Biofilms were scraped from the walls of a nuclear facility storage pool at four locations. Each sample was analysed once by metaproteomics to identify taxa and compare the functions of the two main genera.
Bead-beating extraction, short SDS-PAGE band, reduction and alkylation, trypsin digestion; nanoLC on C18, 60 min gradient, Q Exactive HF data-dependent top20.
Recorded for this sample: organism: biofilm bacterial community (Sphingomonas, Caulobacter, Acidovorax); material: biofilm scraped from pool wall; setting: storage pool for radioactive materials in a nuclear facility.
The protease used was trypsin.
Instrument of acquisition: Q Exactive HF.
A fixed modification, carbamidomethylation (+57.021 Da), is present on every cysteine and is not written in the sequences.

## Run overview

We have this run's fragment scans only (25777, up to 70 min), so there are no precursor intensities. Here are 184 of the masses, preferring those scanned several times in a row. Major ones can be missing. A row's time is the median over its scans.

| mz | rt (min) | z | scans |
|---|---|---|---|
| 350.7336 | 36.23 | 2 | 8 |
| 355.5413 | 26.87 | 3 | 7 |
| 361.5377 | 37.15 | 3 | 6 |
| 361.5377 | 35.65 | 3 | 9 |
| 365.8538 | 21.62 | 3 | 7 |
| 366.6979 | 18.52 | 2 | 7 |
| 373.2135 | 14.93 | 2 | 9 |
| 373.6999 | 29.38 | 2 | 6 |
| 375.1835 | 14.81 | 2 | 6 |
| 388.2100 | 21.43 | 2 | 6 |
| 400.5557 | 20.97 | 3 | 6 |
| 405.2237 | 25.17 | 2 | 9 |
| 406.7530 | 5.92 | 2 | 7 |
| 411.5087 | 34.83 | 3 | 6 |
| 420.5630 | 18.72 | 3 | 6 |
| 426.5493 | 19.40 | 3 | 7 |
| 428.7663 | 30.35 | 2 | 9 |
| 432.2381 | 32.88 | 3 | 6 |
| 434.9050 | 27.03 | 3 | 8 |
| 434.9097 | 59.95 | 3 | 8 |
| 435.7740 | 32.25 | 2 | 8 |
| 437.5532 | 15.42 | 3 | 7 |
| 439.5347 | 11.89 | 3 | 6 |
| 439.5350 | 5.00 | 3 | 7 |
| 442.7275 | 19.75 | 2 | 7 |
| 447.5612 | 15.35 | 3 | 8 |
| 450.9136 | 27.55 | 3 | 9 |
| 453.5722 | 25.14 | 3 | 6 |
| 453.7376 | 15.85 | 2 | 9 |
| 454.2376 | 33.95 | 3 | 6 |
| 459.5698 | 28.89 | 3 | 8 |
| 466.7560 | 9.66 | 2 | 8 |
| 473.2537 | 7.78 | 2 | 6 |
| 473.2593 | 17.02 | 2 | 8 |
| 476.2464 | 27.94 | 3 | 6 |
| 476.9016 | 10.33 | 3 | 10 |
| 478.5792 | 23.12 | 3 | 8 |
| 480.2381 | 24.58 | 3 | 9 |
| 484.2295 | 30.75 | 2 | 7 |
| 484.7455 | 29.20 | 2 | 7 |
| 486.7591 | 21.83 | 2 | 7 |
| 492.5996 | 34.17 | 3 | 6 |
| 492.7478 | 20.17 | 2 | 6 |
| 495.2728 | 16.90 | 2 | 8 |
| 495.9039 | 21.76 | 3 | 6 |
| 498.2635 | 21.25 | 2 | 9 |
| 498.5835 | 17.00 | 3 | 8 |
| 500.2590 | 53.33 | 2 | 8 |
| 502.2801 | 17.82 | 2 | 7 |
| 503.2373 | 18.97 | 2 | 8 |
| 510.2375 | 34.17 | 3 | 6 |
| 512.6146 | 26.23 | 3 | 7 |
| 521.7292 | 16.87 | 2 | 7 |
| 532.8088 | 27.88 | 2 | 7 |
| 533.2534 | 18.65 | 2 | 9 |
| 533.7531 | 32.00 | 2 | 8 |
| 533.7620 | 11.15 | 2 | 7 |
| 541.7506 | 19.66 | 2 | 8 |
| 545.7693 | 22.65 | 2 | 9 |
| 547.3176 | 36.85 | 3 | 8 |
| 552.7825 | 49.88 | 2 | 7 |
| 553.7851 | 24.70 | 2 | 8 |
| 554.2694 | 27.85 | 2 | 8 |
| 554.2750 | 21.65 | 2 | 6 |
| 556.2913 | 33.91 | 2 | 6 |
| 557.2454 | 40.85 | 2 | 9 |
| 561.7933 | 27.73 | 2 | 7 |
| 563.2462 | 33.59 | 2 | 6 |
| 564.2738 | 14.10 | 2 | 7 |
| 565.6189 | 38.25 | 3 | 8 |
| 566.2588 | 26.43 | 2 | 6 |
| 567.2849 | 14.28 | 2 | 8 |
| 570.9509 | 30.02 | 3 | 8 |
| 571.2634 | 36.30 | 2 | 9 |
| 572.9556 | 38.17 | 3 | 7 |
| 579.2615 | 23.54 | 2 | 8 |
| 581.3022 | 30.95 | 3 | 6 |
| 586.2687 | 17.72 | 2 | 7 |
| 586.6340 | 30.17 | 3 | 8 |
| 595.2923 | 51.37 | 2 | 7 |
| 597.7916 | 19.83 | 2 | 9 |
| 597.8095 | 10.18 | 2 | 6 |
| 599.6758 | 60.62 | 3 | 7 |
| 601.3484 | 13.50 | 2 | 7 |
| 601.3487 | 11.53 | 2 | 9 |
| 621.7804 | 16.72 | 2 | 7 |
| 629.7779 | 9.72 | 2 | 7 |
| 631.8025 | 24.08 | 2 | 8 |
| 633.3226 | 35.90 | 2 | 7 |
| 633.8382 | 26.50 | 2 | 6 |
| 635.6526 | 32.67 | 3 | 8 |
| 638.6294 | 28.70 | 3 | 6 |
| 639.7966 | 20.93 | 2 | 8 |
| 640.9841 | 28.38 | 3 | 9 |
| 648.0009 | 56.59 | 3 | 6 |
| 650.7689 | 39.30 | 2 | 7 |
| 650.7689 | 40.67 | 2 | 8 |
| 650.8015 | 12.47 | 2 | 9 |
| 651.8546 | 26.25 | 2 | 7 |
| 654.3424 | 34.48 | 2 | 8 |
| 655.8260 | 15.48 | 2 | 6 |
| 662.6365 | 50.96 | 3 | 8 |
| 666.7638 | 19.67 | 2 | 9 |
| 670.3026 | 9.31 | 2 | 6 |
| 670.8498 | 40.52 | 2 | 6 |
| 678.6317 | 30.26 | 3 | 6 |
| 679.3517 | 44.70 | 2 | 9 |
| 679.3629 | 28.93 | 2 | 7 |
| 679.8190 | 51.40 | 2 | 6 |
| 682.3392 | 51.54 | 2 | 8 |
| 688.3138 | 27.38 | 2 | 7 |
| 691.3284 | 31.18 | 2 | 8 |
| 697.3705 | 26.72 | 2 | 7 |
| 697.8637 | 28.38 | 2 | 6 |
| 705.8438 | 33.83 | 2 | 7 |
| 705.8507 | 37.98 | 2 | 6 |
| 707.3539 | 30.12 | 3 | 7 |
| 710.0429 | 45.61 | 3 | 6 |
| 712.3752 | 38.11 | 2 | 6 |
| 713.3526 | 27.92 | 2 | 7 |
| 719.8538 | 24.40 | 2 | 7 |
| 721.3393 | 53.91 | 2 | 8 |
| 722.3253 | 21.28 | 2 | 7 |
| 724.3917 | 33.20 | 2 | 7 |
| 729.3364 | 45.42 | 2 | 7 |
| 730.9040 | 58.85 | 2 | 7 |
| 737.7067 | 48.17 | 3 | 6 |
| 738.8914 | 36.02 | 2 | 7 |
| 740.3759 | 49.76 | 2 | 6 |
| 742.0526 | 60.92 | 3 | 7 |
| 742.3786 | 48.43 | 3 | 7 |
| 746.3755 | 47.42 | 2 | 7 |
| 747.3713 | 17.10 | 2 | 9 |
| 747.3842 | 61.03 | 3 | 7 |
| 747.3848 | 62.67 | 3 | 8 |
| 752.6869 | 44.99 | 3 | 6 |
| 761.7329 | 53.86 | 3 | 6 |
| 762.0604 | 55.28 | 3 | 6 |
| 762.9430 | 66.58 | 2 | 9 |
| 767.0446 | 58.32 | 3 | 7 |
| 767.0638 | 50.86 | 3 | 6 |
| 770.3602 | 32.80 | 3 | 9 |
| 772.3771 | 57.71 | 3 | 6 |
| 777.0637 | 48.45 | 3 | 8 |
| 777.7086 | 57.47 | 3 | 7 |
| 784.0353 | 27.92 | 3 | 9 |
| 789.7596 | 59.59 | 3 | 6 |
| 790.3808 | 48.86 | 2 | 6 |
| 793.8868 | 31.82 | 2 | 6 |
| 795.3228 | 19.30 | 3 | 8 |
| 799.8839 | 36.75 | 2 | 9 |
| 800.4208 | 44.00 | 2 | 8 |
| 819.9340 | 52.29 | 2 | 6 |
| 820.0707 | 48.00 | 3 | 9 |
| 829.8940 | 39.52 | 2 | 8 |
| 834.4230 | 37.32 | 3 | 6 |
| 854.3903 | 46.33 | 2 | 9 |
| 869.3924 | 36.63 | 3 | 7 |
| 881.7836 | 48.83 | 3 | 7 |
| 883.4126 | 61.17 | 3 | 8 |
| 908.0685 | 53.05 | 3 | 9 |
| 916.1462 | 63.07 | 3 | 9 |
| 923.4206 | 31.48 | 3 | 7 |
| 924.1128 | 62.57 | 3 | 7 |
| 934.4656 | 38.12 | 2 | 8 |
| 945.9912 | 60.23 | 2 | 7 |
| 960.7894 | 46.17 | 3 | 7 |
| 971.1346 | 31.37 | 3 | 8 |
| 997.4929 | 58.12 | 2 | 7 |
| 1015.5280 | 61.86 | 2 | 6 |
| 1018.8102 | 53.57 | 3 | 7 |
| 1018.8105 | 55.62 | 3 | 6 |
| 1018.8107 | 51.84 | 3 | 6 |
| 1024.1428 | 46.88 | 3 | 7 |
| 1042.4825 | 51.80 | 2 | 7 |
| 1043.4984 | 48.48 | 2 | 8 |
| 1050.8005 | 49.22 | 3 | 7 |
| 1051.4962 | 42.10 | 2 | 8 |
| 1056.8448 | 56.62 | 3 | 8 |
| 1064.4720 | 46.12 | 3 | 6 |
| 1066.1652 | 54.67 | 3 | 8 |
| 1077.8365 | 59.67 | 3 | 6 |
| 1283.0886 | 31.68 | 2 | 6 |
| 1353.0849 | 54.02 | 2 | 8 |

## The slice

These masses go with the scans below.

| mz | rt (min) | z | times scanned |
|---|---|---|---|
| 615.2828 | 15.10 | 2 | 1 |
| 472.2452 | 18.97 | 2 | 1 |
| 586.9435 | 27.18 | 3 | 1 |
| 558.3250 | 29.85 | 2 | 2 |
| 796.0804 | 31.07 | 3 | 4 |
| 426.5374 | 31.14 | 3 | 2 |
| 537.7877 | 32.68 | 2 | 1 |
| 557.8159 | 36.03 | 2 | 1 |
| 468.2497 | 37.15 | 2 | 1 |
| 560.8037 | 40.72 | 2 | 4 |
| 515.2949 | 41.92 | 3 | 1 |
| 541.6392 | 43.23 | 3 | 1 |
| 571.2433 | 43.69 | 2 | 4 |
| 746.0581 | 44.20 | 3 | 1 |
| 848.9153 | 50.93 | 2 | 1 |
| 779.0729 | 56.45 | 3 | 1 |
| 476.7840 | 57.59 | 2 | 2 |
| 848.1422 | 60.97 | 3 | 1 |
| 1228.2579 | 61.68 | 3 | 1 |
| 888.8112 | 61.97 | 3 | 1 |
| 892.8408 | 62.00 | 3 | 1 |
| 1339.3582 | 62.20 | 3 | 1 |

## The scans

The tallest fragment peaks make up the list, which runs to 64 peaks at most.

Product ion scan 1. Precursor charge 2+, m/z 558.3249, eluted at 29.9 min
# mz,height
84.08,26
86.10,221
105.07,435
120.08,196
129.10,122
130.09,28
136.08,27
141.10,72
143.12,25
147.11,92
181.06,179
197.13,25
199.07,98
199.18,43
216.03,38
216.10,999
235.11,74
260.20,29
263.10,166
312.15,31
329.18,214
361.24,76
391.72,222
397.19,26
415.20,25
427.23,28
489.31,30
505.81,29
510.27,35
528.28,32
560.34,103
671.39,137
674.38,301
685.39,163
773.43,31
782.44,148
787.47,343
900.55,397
Rank 1: SQLINAQTIK
Confidence: firm
Ion assignments:
84.08 imm(K-17)
86.10 imm(L/I)
129.10 y1-18
130.09 y1-17
147.11 y1
199.07 b2-17
216.10 b2
260.20 y2
312.15 b3-17
329.18 b3
361.24 y3
427.23 int. INAQ
489.31 y4
505.81 y9-18(2+)
560.34 y5
674.38 y6
787.47 y7
900.55 y8

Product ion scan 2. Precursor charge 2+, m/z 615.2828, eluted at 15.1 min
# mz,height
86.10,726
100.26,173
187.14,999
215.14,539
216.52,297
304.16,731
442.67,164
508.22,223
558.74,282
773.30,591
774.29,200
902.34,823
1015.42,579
Rank 1: ITIEGHCDER
Confidence: firm
Ion assignments:
86.10 imm(L/I)
187.14 a2
215.14 b2
304.16 y2
442.67 y7-18(2+)
508.22 y8(2+)
558.74 y9(2+)
773.30 y6
902.34 y7
1015.42 y8

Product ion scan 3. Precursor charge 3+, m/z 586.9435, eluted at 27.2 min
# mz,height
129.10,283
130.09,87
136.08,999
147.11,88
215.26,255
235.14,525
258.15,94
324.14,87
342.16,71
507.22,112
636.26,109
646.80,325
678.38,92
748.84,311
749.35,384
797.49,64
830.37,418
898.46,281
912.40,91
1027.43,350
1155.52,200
Rank 1: VYGFHKDYIECAEK
Confidence: firm
Ion assignments:
129.10 y1-18
130.09 y1-17
136.08 imm(Y)
147.11 y1
235.14 a2
258.15 y2-18
342.16 int. GFH
507.22 y4
636.26 y5
646.80 y10(2+)
748.84 y12(2+)
749.35 y6
830.37 y13(2+)
912.40 y7
1027.43 y8
1155.52 y9

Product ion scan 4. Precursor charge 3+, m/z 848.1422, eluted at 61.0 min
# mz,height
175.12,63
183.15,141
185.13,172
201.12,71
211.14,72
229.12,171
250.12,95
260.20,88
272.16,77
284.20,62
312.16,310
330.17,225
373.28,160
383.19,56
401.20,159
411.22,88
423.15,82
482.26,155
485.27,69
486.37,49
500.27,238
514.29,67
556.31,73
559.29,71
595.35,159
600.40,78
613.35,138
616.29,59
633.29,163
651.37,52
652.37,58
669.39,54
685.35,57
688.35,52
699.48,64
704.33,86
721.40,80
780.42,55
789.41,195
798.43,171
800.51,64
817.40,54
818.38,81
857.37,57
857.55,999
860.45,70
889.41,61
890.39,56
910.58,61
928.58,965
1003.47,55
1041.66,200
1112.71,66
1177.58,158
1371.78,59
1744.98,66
Rank 1: VETVAIGGAPIYGSDAIAGTVNIILK
Confidence: firm
Ion assignments:
183.15 int. PI-28
185.13 int. AI
201.12 a2
211.14 int. PI
229.12 b2
260.20 y2
272.16 int. TVA
284.20 int. VAI
312.16 b3-18
330.17 b3
373.28 y3
401.20 int. ETVA
411.22 b4-18
423.15 int. YGSD
482.26 b5-18
486.37 y4
500.27 b5
595.35 b6-18
600.40 y5
613.35 b6
633.29 int. PIYGSD
652.37 b7-18
699.48 y6
780.42 b9-18
798.43 b9
800.51 y7
857.55 y8
910.58 y9-18
928.58 y9
1041.66 y10
1112.71 y11
1371.78 y14
1744.98 y17

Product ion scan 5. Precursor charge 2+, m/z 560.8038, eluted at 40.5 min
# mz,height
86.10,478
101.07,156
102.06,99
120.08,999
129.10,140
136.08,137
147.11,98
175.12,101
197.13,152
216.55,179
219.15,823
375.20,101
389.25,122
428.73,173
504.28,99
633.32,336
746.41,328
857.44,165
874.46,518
Rank 1: FVQIEDTIR
Confidence: firm
Ion assignments:
86.10 imm(L/I)
101.07 imm(Q)
102.06 imm(E)
120.08 imm(F)
175.12 y1
219.15 a2
375.20 b3
389.25 y3
428.73 y7-18(2+)
504.28 y4
633.32 y5
746.41 y6
857.44 y7-17
874.46 y7

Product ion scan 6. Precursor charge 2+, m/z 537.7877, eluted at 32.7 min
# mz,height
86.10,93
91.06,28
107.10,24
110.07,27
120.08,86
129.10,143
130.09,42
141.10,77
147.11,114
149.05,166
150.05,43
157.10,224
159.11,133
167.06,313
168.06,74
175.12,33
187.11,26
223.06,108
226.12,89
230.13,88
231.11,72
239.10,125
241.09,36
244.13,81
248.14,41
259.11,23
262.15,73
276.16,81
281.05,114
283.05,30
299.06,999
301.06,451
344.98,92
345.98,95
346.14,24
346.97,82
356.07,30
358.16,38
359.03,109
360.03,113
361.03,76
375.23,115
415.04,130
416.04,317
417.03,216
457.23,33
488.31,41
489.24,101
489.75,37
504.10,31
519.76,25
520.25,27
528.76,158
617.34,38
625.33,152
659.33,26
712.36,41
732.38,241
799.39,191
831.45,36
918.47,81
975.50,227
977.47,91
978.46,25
Rank 1: VGSVDELVEK
Confidence: firm
Ion assignments:
86.10 imm(L/I)
129.10 a2
130.09 y1-17
147.11 y1
157.10 b2
226.12 b3-18
244.13 b3
276.16 y2
358.16 int. DEL
375.23 y3
457.23 int. VDEL
488.31 y4
617.34 y5
732.38 y6
831.45 y7
918.47 y8
975.50 y9

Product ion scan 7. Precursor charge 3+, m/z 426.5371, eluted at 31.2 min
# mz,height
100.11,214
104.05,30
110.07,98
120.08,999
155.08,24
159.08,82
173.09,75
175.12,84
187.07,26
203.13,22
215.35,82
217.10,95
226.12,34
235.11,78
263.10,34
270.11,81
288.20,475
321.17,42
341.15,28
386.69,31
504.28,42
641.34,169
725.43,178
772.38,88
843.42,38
Rank 1: FDATAMHTDLR
Confidence: firm
Ion assignments:
104.05 imm(M)
110.07 imm(H)
120.08 imm(F)
155.08 int. AT-18
159.08 int. DA-28
173.09 int. AT
175.12 y1
187.07 int. DA
235.11 a2
263.10 b2
288.20 y2
321.17 y5(2+)
386.69 y6(2+)
504.28 y4
641.34 y5
772.38 y6
843.42 y7

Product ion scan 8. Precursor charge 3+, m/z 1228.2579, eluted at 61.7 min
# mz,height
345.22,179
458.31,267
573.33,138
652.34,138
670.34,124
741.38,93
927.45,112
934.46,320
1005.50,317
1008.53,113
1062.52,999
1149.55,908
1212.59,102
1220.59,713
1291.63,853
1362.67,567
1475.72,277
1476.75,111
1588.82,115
Rank 1: SVGAQQVAWVN(deam)ATYITDDTDALAAASGAEMTDLAVR
Confidence: fair
Could also be: SVGAQQVAWVNATYITDDTDALAAASGAEMTDLAVR via the M+1 peak (speculative)
The 1 Da shift has two readings: isotope or deamidation.
Ion assignments (first sequence):
345.22 y3
458.31 y4
573.33 y5
652.34 b7-18
670.34 b7
741.38 b8
927.45 b9
934.46 y8
1005.50 y9
1008.53 b10-18
1062.52 y10
1149.55 y11
1212.59 b12
1220.59 y12
1291.63 y13
1362.67 y14
1475.72 y15

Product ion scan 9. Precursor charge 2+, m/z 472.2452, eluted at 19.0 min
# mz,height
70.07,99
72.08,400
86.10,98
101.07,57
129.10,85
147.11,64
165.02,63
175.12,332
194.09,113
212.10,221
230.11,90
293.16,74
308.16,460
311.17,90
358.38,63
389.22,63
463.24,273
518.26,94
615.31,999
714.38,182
Rank 1: QTVPEVDR
Confidence: firm
Ion assignments:
70.07 imm(P)
72.08 imm(V)
101.07 a1
175.12 y1
212.10 b2-18
230.11 b2
308.16 y5(2+)
311.17 b3-18
389.22 y3
463.24 precursor-18(2+)
518.26 y4
615.31 y5
714.38 y6

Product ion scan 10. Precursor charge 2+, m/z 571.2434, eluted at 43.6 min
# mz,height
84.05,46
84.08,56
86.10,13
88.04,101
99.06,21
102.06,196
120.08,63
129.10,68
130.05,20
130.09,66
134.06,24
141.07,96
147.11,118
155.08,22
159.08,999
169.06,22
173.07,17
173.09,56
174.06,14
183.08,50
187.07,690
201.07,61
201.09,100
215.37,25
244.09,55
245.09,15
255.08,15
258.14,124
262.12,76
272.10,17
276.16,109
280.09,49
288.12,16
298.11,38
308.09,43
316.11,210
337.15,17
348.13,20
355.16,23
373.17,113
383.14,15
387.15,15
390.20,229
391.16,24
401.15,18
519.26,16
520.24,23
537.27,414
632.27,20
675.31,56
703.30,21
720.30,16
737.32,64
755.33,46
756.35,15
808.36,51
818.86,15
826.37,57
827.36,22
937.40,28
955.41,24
Rank 1: no peptide assigned

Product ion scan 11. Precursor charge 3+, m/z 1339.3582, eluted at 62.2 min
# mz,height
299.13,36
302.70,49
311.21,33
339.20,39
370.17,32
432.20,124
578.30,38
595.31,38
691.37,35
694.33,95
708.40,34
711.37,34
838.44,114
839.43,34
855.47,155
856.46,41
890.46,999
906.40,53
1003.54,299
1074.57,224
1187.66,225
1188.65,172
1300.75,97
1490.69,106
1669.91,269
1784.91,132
Rank 1: ANAPAGILFPQYSTSQNPTSAIDPNSAILALPVYVCPR via the M+2 peak
Confidence: good
Ion assignments:
299.13 int. PNS
339.20 int. PAGI
432.20 y3
578.30 b7-17
595.31 b7
691.37 b8-17
694.33 y5
708.40 b8
838.44 b9-17
855.47 b9
890.46 y7
1003.54 y8
1074.57 y9
1187.66 y10
1300.75 y11
1669.91 y15
1784.91 y16

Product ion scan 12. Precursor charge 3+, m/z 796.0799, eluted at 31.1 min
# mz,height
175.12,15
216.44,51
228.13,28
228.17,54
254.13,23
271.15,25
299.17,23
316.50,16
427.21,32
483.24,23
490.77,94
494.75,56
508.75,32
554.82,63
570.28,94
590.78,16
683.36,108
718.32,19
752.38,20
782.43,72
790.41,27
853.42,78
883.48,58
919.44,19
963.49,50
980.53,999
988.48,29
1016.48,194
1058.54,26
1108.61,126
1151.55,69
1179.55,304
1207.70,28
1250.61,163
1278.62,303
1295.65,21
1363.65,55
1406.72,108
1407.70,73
Rank 1: NRPEGLEGYYVKPTVLSGHNR
Confidence: firm
Ion assignments:
175.12 y1
228.17 int. VK
254.13 b2-17
271.15 b2
427.21 b8(2+)
483.24 y4
490.77 y9(2+)
508.75 b9(2+)
554.82 y10(2+)
570.28 y5
683.36 y6
752.38 b13(2+)
782.43 y7
790.41 precursor-17(3+)
853.42 b8
883.48 y8
963.49 y9-17
980.53 y9
988.48 a9
1016.48 b9
1058.54 y19(2+)
1108.61 y10
1151.55 a10
1179.55 b10
1207.70 y11
1250.61 a11
1278.62 b11
1406.72 b12

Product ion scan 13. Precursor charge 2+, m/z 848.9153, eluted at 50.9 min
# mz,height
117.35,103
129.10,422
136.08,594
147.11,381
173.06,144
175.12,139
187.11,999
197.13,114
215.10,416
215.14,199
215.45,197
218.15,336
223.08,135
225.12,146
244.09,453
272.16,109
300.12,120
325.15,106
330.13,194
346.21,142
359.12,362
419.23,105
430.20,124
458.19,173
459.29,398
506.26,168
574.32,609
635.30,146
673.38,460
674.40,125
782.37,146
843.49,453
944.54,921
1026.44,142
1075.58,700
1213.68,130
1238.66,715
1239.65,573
Rank 1: DVDGAYM(ox)NKVELQAK
Confidence: good
Ion assignments:
129.10 y1-18
136.08 imm(Y)
147.11 y1
187.11 a2
215.10 b2
218.15 y2
244.09 int. DGA
330.13 b3
346.21 y3
458.19 b5
459.29 y4
1239.65 y10

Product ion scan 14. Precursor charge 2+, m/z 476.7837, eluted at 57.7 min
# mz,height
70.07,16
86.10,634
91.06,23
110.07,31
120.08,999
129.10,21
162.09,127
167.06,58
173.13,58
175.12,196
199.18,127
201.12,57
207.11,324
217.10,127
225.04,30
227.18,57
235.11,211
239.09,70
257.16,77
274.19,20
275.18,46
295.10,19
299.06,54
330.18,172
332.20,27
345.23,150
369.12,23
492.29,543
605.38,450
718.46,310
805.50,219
Rank 1: FSIFGILR
Confidence: tentative
Could also be: FSLFILGR (speculative)
Another sequence also explains some of the peaks.
Ion assignments (first sequence):
86.10 imm(L/I)
120.08 imm(F)
173.13 int. SI-28
175.12 y1
199.18 int. IL-28
201.12 int. SI
207.11 a2
217.10 b2-18
227.18 int. IL
235.11 b2
330.18 b3-18
605.38 y5
718.46 y6
805.50 y7

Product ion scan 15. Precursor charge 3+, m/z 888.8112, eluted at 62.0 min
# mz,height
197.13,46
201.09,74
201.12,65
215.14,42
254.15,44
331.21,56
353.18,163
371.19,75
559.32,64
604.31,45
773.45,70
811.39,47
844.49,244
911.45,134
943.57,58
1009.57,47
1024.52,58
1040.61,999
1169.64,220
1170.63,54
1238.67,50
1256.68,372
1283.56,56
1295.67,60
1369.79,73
Rank 1: EIQINQGQIAEALSEPVATIVEGVR
Confidence: firm
Ion assignments:
197.13 int. PV
201.09 int. AE
201.12 int. LS
215.14 a2
331.21 y3
353.18 b3-18
371.19 b3
559.32 y5
773.45 y7
844.49 y8
911.45 b8
943.57 y9
1024.52 b9
1040.61 y10
1169.64 y11
1238.67 y12-18
1256.68 y12
1295.67 b12
1369.79 y13

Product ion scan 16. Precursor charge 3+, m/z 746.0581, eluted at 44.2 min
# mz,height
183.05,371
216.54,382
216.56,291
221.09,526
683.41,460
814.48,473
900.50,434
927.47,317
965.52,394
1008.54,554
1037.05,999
Rank 1: YGSEGDYVVTRPVIGPLNATK
Confidence: good
Ion assignments:
221.09 b2
683.41 y13(2+)
814.48 y15(2+)
900.50 y17(2+)
1008.54 y19(2+)
1037.05 y20(2+)

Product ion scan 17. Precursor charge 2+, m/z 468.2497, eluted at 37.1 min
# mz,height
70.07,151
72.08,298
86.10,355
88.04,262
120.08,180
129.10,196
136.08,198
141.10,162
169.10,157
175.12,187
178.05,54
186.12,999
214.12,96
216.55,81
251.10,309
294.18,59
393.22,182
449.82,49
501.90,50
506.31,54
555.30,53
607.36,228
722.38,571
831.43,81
Rank 1: NVDTIFAR
Confidence: firm
Ion assignments:
72.08 imm(V)
86.10 imm(L/I)
88.04 imm(D)
120.08 imm(F)
175.12 y1
186.12 a2
214.12 b2
393.22 y3
506.31 y4
607.36 y5
722.38 y6

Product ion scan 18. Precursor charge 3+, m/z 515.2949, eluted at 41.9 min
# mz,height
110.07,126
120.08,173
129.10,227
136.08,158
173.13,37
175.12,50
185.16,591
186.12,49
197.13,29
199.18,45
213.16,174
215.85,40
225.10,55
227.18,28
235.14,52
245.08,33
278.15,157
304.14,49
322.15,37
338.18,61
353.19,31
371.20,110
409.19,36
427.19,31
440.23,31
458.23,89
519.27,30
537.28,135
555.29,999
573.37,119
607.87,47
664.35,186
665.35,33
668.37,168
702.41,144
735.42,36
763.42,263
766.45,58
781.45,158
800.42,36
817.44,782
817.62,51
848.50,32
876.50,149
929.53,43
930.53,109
Rank 1: GKLSMFVLLPSHSK
Confidence: firm
Ion assignments:
110.07 imm(H)
120.08 imm(F)
129.10 y1-18
185.16 int. VL-28
186.12 b2
199.18 int. LL-28
213.16 int. VL
225.10 int. SH
227.18 int. LL
278.15 y5(2+)
304.14 int. PSH-18
322.15 int. PSH
353.19 y3-18
371.20 y3
440.23 y4-18
458.23 y4
537.28 y5-18
555.29 y5
664.35 b6
668.37 y6
735.42 y13-17(2+)
763.42 b7
781.45 y7
848.50 a8
876.50 b8

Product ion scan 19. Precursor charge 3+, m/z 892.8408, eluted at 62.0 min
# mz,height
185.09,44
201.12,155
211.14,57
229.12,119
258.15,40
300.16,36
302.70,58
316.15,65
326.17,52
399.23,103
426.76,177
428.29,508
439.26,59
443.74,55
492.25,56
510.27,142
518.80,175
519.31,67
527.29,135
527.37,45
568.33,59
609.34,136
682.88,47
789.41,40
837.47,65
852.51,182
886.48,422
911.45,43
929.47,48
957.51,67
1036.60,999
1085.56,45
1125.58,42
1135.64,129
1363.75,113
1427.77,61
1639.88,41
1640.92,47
Rank 1: NKGVQPLLDAVIDYLPSPLDVPAIK via the M+1 peak
Confidence: good
Ion assignments:
185.09 int. PS
201.12 int. LD-28
211.14 int. PL
229.12 int. LD
300.16 b3
326.17 int. PLD
399.23 b4
426.76 y8(2+)
428.29 y4
439.26 int. PLLD
510.27 b5-17
518.80 b10(2+)
527.29 b5
568.33 b11(2+)
852.51 y8
1036.60 y10
1135.64 b11
1363.75 b13
1427.77 y13
1639.88 b15

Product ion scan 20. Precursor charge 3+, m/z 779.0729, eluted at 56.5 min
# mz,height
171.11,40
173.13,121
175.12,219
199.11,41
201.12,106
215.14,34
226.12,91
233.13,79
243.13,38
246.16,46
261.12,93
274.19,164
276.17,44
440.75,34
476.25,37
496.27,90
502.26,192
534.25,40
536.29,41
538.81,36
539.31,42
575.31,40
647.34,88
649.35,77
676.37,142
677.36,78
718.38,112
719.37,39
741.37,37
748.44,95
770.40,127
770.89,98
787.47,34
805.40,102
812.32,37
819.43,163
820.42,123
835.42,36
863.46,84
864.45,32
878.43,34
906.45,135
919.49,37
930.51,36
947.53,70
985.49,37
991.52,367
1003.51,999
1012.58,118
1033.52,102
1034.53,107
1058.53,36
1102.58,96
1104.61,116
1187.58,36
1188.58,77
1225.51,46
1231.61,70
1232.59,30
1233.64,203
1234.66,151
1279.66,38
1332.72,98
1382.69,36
Rank 1: LGLDHLVDQIEVPTETVTEAR
Confidence: firm
Ion assignments:
171.11 b2
173.13 int. TV-28
175.12 y1
199.11 int. PT
201.12 int. TV
215.14 int. IE-28
243.13 int. IE
246.16 y2
476.25 y4
496.27 b9(2+)
502.26 y9(2+)
536.29 b5
575.31 y5
676.37 y6
748.44 b7
805.40 y7
835.42 y15-17(2+)
863.46 b8
906.45 y8
985.49 y9-18
991.52 b9
1003.51 y9
1102.58 y10
1104.61 b10
1231.61 y11
1233.64 b11
1332.72 b12

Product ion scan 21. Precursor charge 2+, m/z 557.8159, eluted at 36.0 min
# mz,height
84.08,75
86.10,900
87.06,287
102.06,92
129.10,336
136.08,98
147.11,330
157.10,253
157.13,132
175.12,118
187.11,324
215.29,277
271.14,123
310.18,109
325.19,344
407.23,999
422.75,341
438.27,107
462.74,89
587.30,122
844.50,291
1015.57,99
Rank 1: VGNPNLIPYK
Confidence: good
Ion assignments:
84.08 imm(K-17)
86.10 imm(L/I)
87.06 imm(N)
129.10 a2
136.08 imm(Y)
147.11 y1
157.10 b2
271.14 b3
310.18 y2
325.19 int. PNL
407.23 y3
422.75 y7(2+)
438.27 int. PNLI
844.50 y7
1015.57 y9

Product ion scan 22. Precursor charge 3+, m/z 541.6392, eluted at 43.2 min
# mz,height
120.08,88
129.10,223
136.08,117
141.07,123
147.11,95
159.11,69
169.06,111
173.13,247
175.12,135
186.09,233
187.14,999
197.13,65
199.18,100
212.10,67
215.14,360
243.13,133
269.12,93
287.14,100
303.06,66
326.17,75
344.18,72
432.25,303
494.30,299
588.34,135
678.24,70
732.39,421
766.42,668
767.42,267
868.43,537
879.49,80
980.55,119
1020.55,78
Rank 1: ANTILETIGNTPHIK via the M+1 peak
Confidence: firm
Ion assignments:
129.10 y1-18
147.11 y1
169.06 b2-17
186.09 b2
269.12 b3-18
287.14 b3
326.17 int. LET-18
344.18 int. LET
494.30 y4
766.42 y7
767.42 y14-17(2+)
879.49 y8
980.55 y9

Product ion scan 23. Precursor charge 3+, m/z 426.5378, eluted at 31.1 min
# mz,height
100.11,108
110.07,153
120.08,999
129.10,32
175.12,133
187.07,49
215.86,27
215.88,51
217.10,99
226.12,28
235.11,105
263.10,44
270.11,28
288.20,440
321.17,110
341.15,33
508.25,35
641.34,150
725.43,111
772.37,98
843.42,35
The same precursor as scan 7 and at about the same time. Shared peaks include scan 7's b2, y1, y2, y5, y5(2+), y6 and y7.
Rank 1: FDATAMHTDLR
Confidence: firm
Ion assignments:
110.07 imm(H)
120.08 imm(F)
175.12 y1
187.07 int. DA
235.11 a2
263.10 b2
288.20 y2
321.17 y5(2+)
508.25 y9(2+)
641.34 y5
772.37 y6
843.42 y7

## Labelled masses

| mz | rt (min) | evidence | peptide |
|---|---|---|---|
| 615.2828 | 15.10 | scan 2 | ITIEGHCDER |
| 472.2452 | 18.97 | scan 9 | QTVPEVDR |
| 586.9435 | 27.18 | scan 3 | VYGFHKDYIECAEK |
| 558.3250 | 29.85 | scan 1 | SQLINAQTIK |
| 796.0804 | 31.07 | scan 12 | NRPEGLEGYYVKPTVLSGHNR |
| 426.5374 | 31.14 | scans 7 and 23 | FDATAMHTDLR |
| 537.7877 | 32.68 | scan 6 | VGSVDELVEK |
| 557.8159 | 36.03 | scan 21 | VGNPNLIPYK |
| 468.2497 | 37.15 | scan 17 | NVDTIFAR |
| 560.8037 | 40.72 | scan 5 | FVQIEDTIR |
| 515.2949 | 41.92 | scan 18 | GKLSMFVLLPSHSK |
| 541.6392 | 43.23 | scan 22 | ANTILETIGNTPHIK via the M+1 peak |
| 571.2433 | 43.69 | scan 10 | no label |
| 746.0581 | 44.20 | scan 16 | YGSEGDYVVTRPVIGPLNATK |
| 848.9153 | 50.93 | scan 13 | DVDGAYM(ox)NKVELQAK |
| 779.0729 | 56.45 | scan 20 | LGLDHLVDQIEVPTETVTEAR |
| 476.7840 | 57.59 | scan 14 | FSIFGILR (uncertain) |
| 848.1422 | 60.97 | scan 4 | VETVAIGGAPIYGSDAIAGTVNIILK |
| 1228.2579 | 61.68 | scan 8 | SVGAQQVAWVN(deam)ATYITDDTDALAAASGAEMTDLAVR (uncertain) |
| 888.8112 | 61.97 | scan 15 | EIQINQGQIAEALSEPVATIVEGVR |
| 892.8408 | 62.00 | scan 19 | NKGVQPLLDAVIDYLPSPLDVPAIK via the M+1 peak |
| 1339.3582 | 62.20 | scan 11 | ANAPAGILFPQYSTSQNPTSAIDPNSAILALPVYVCPR via the M+2 peak |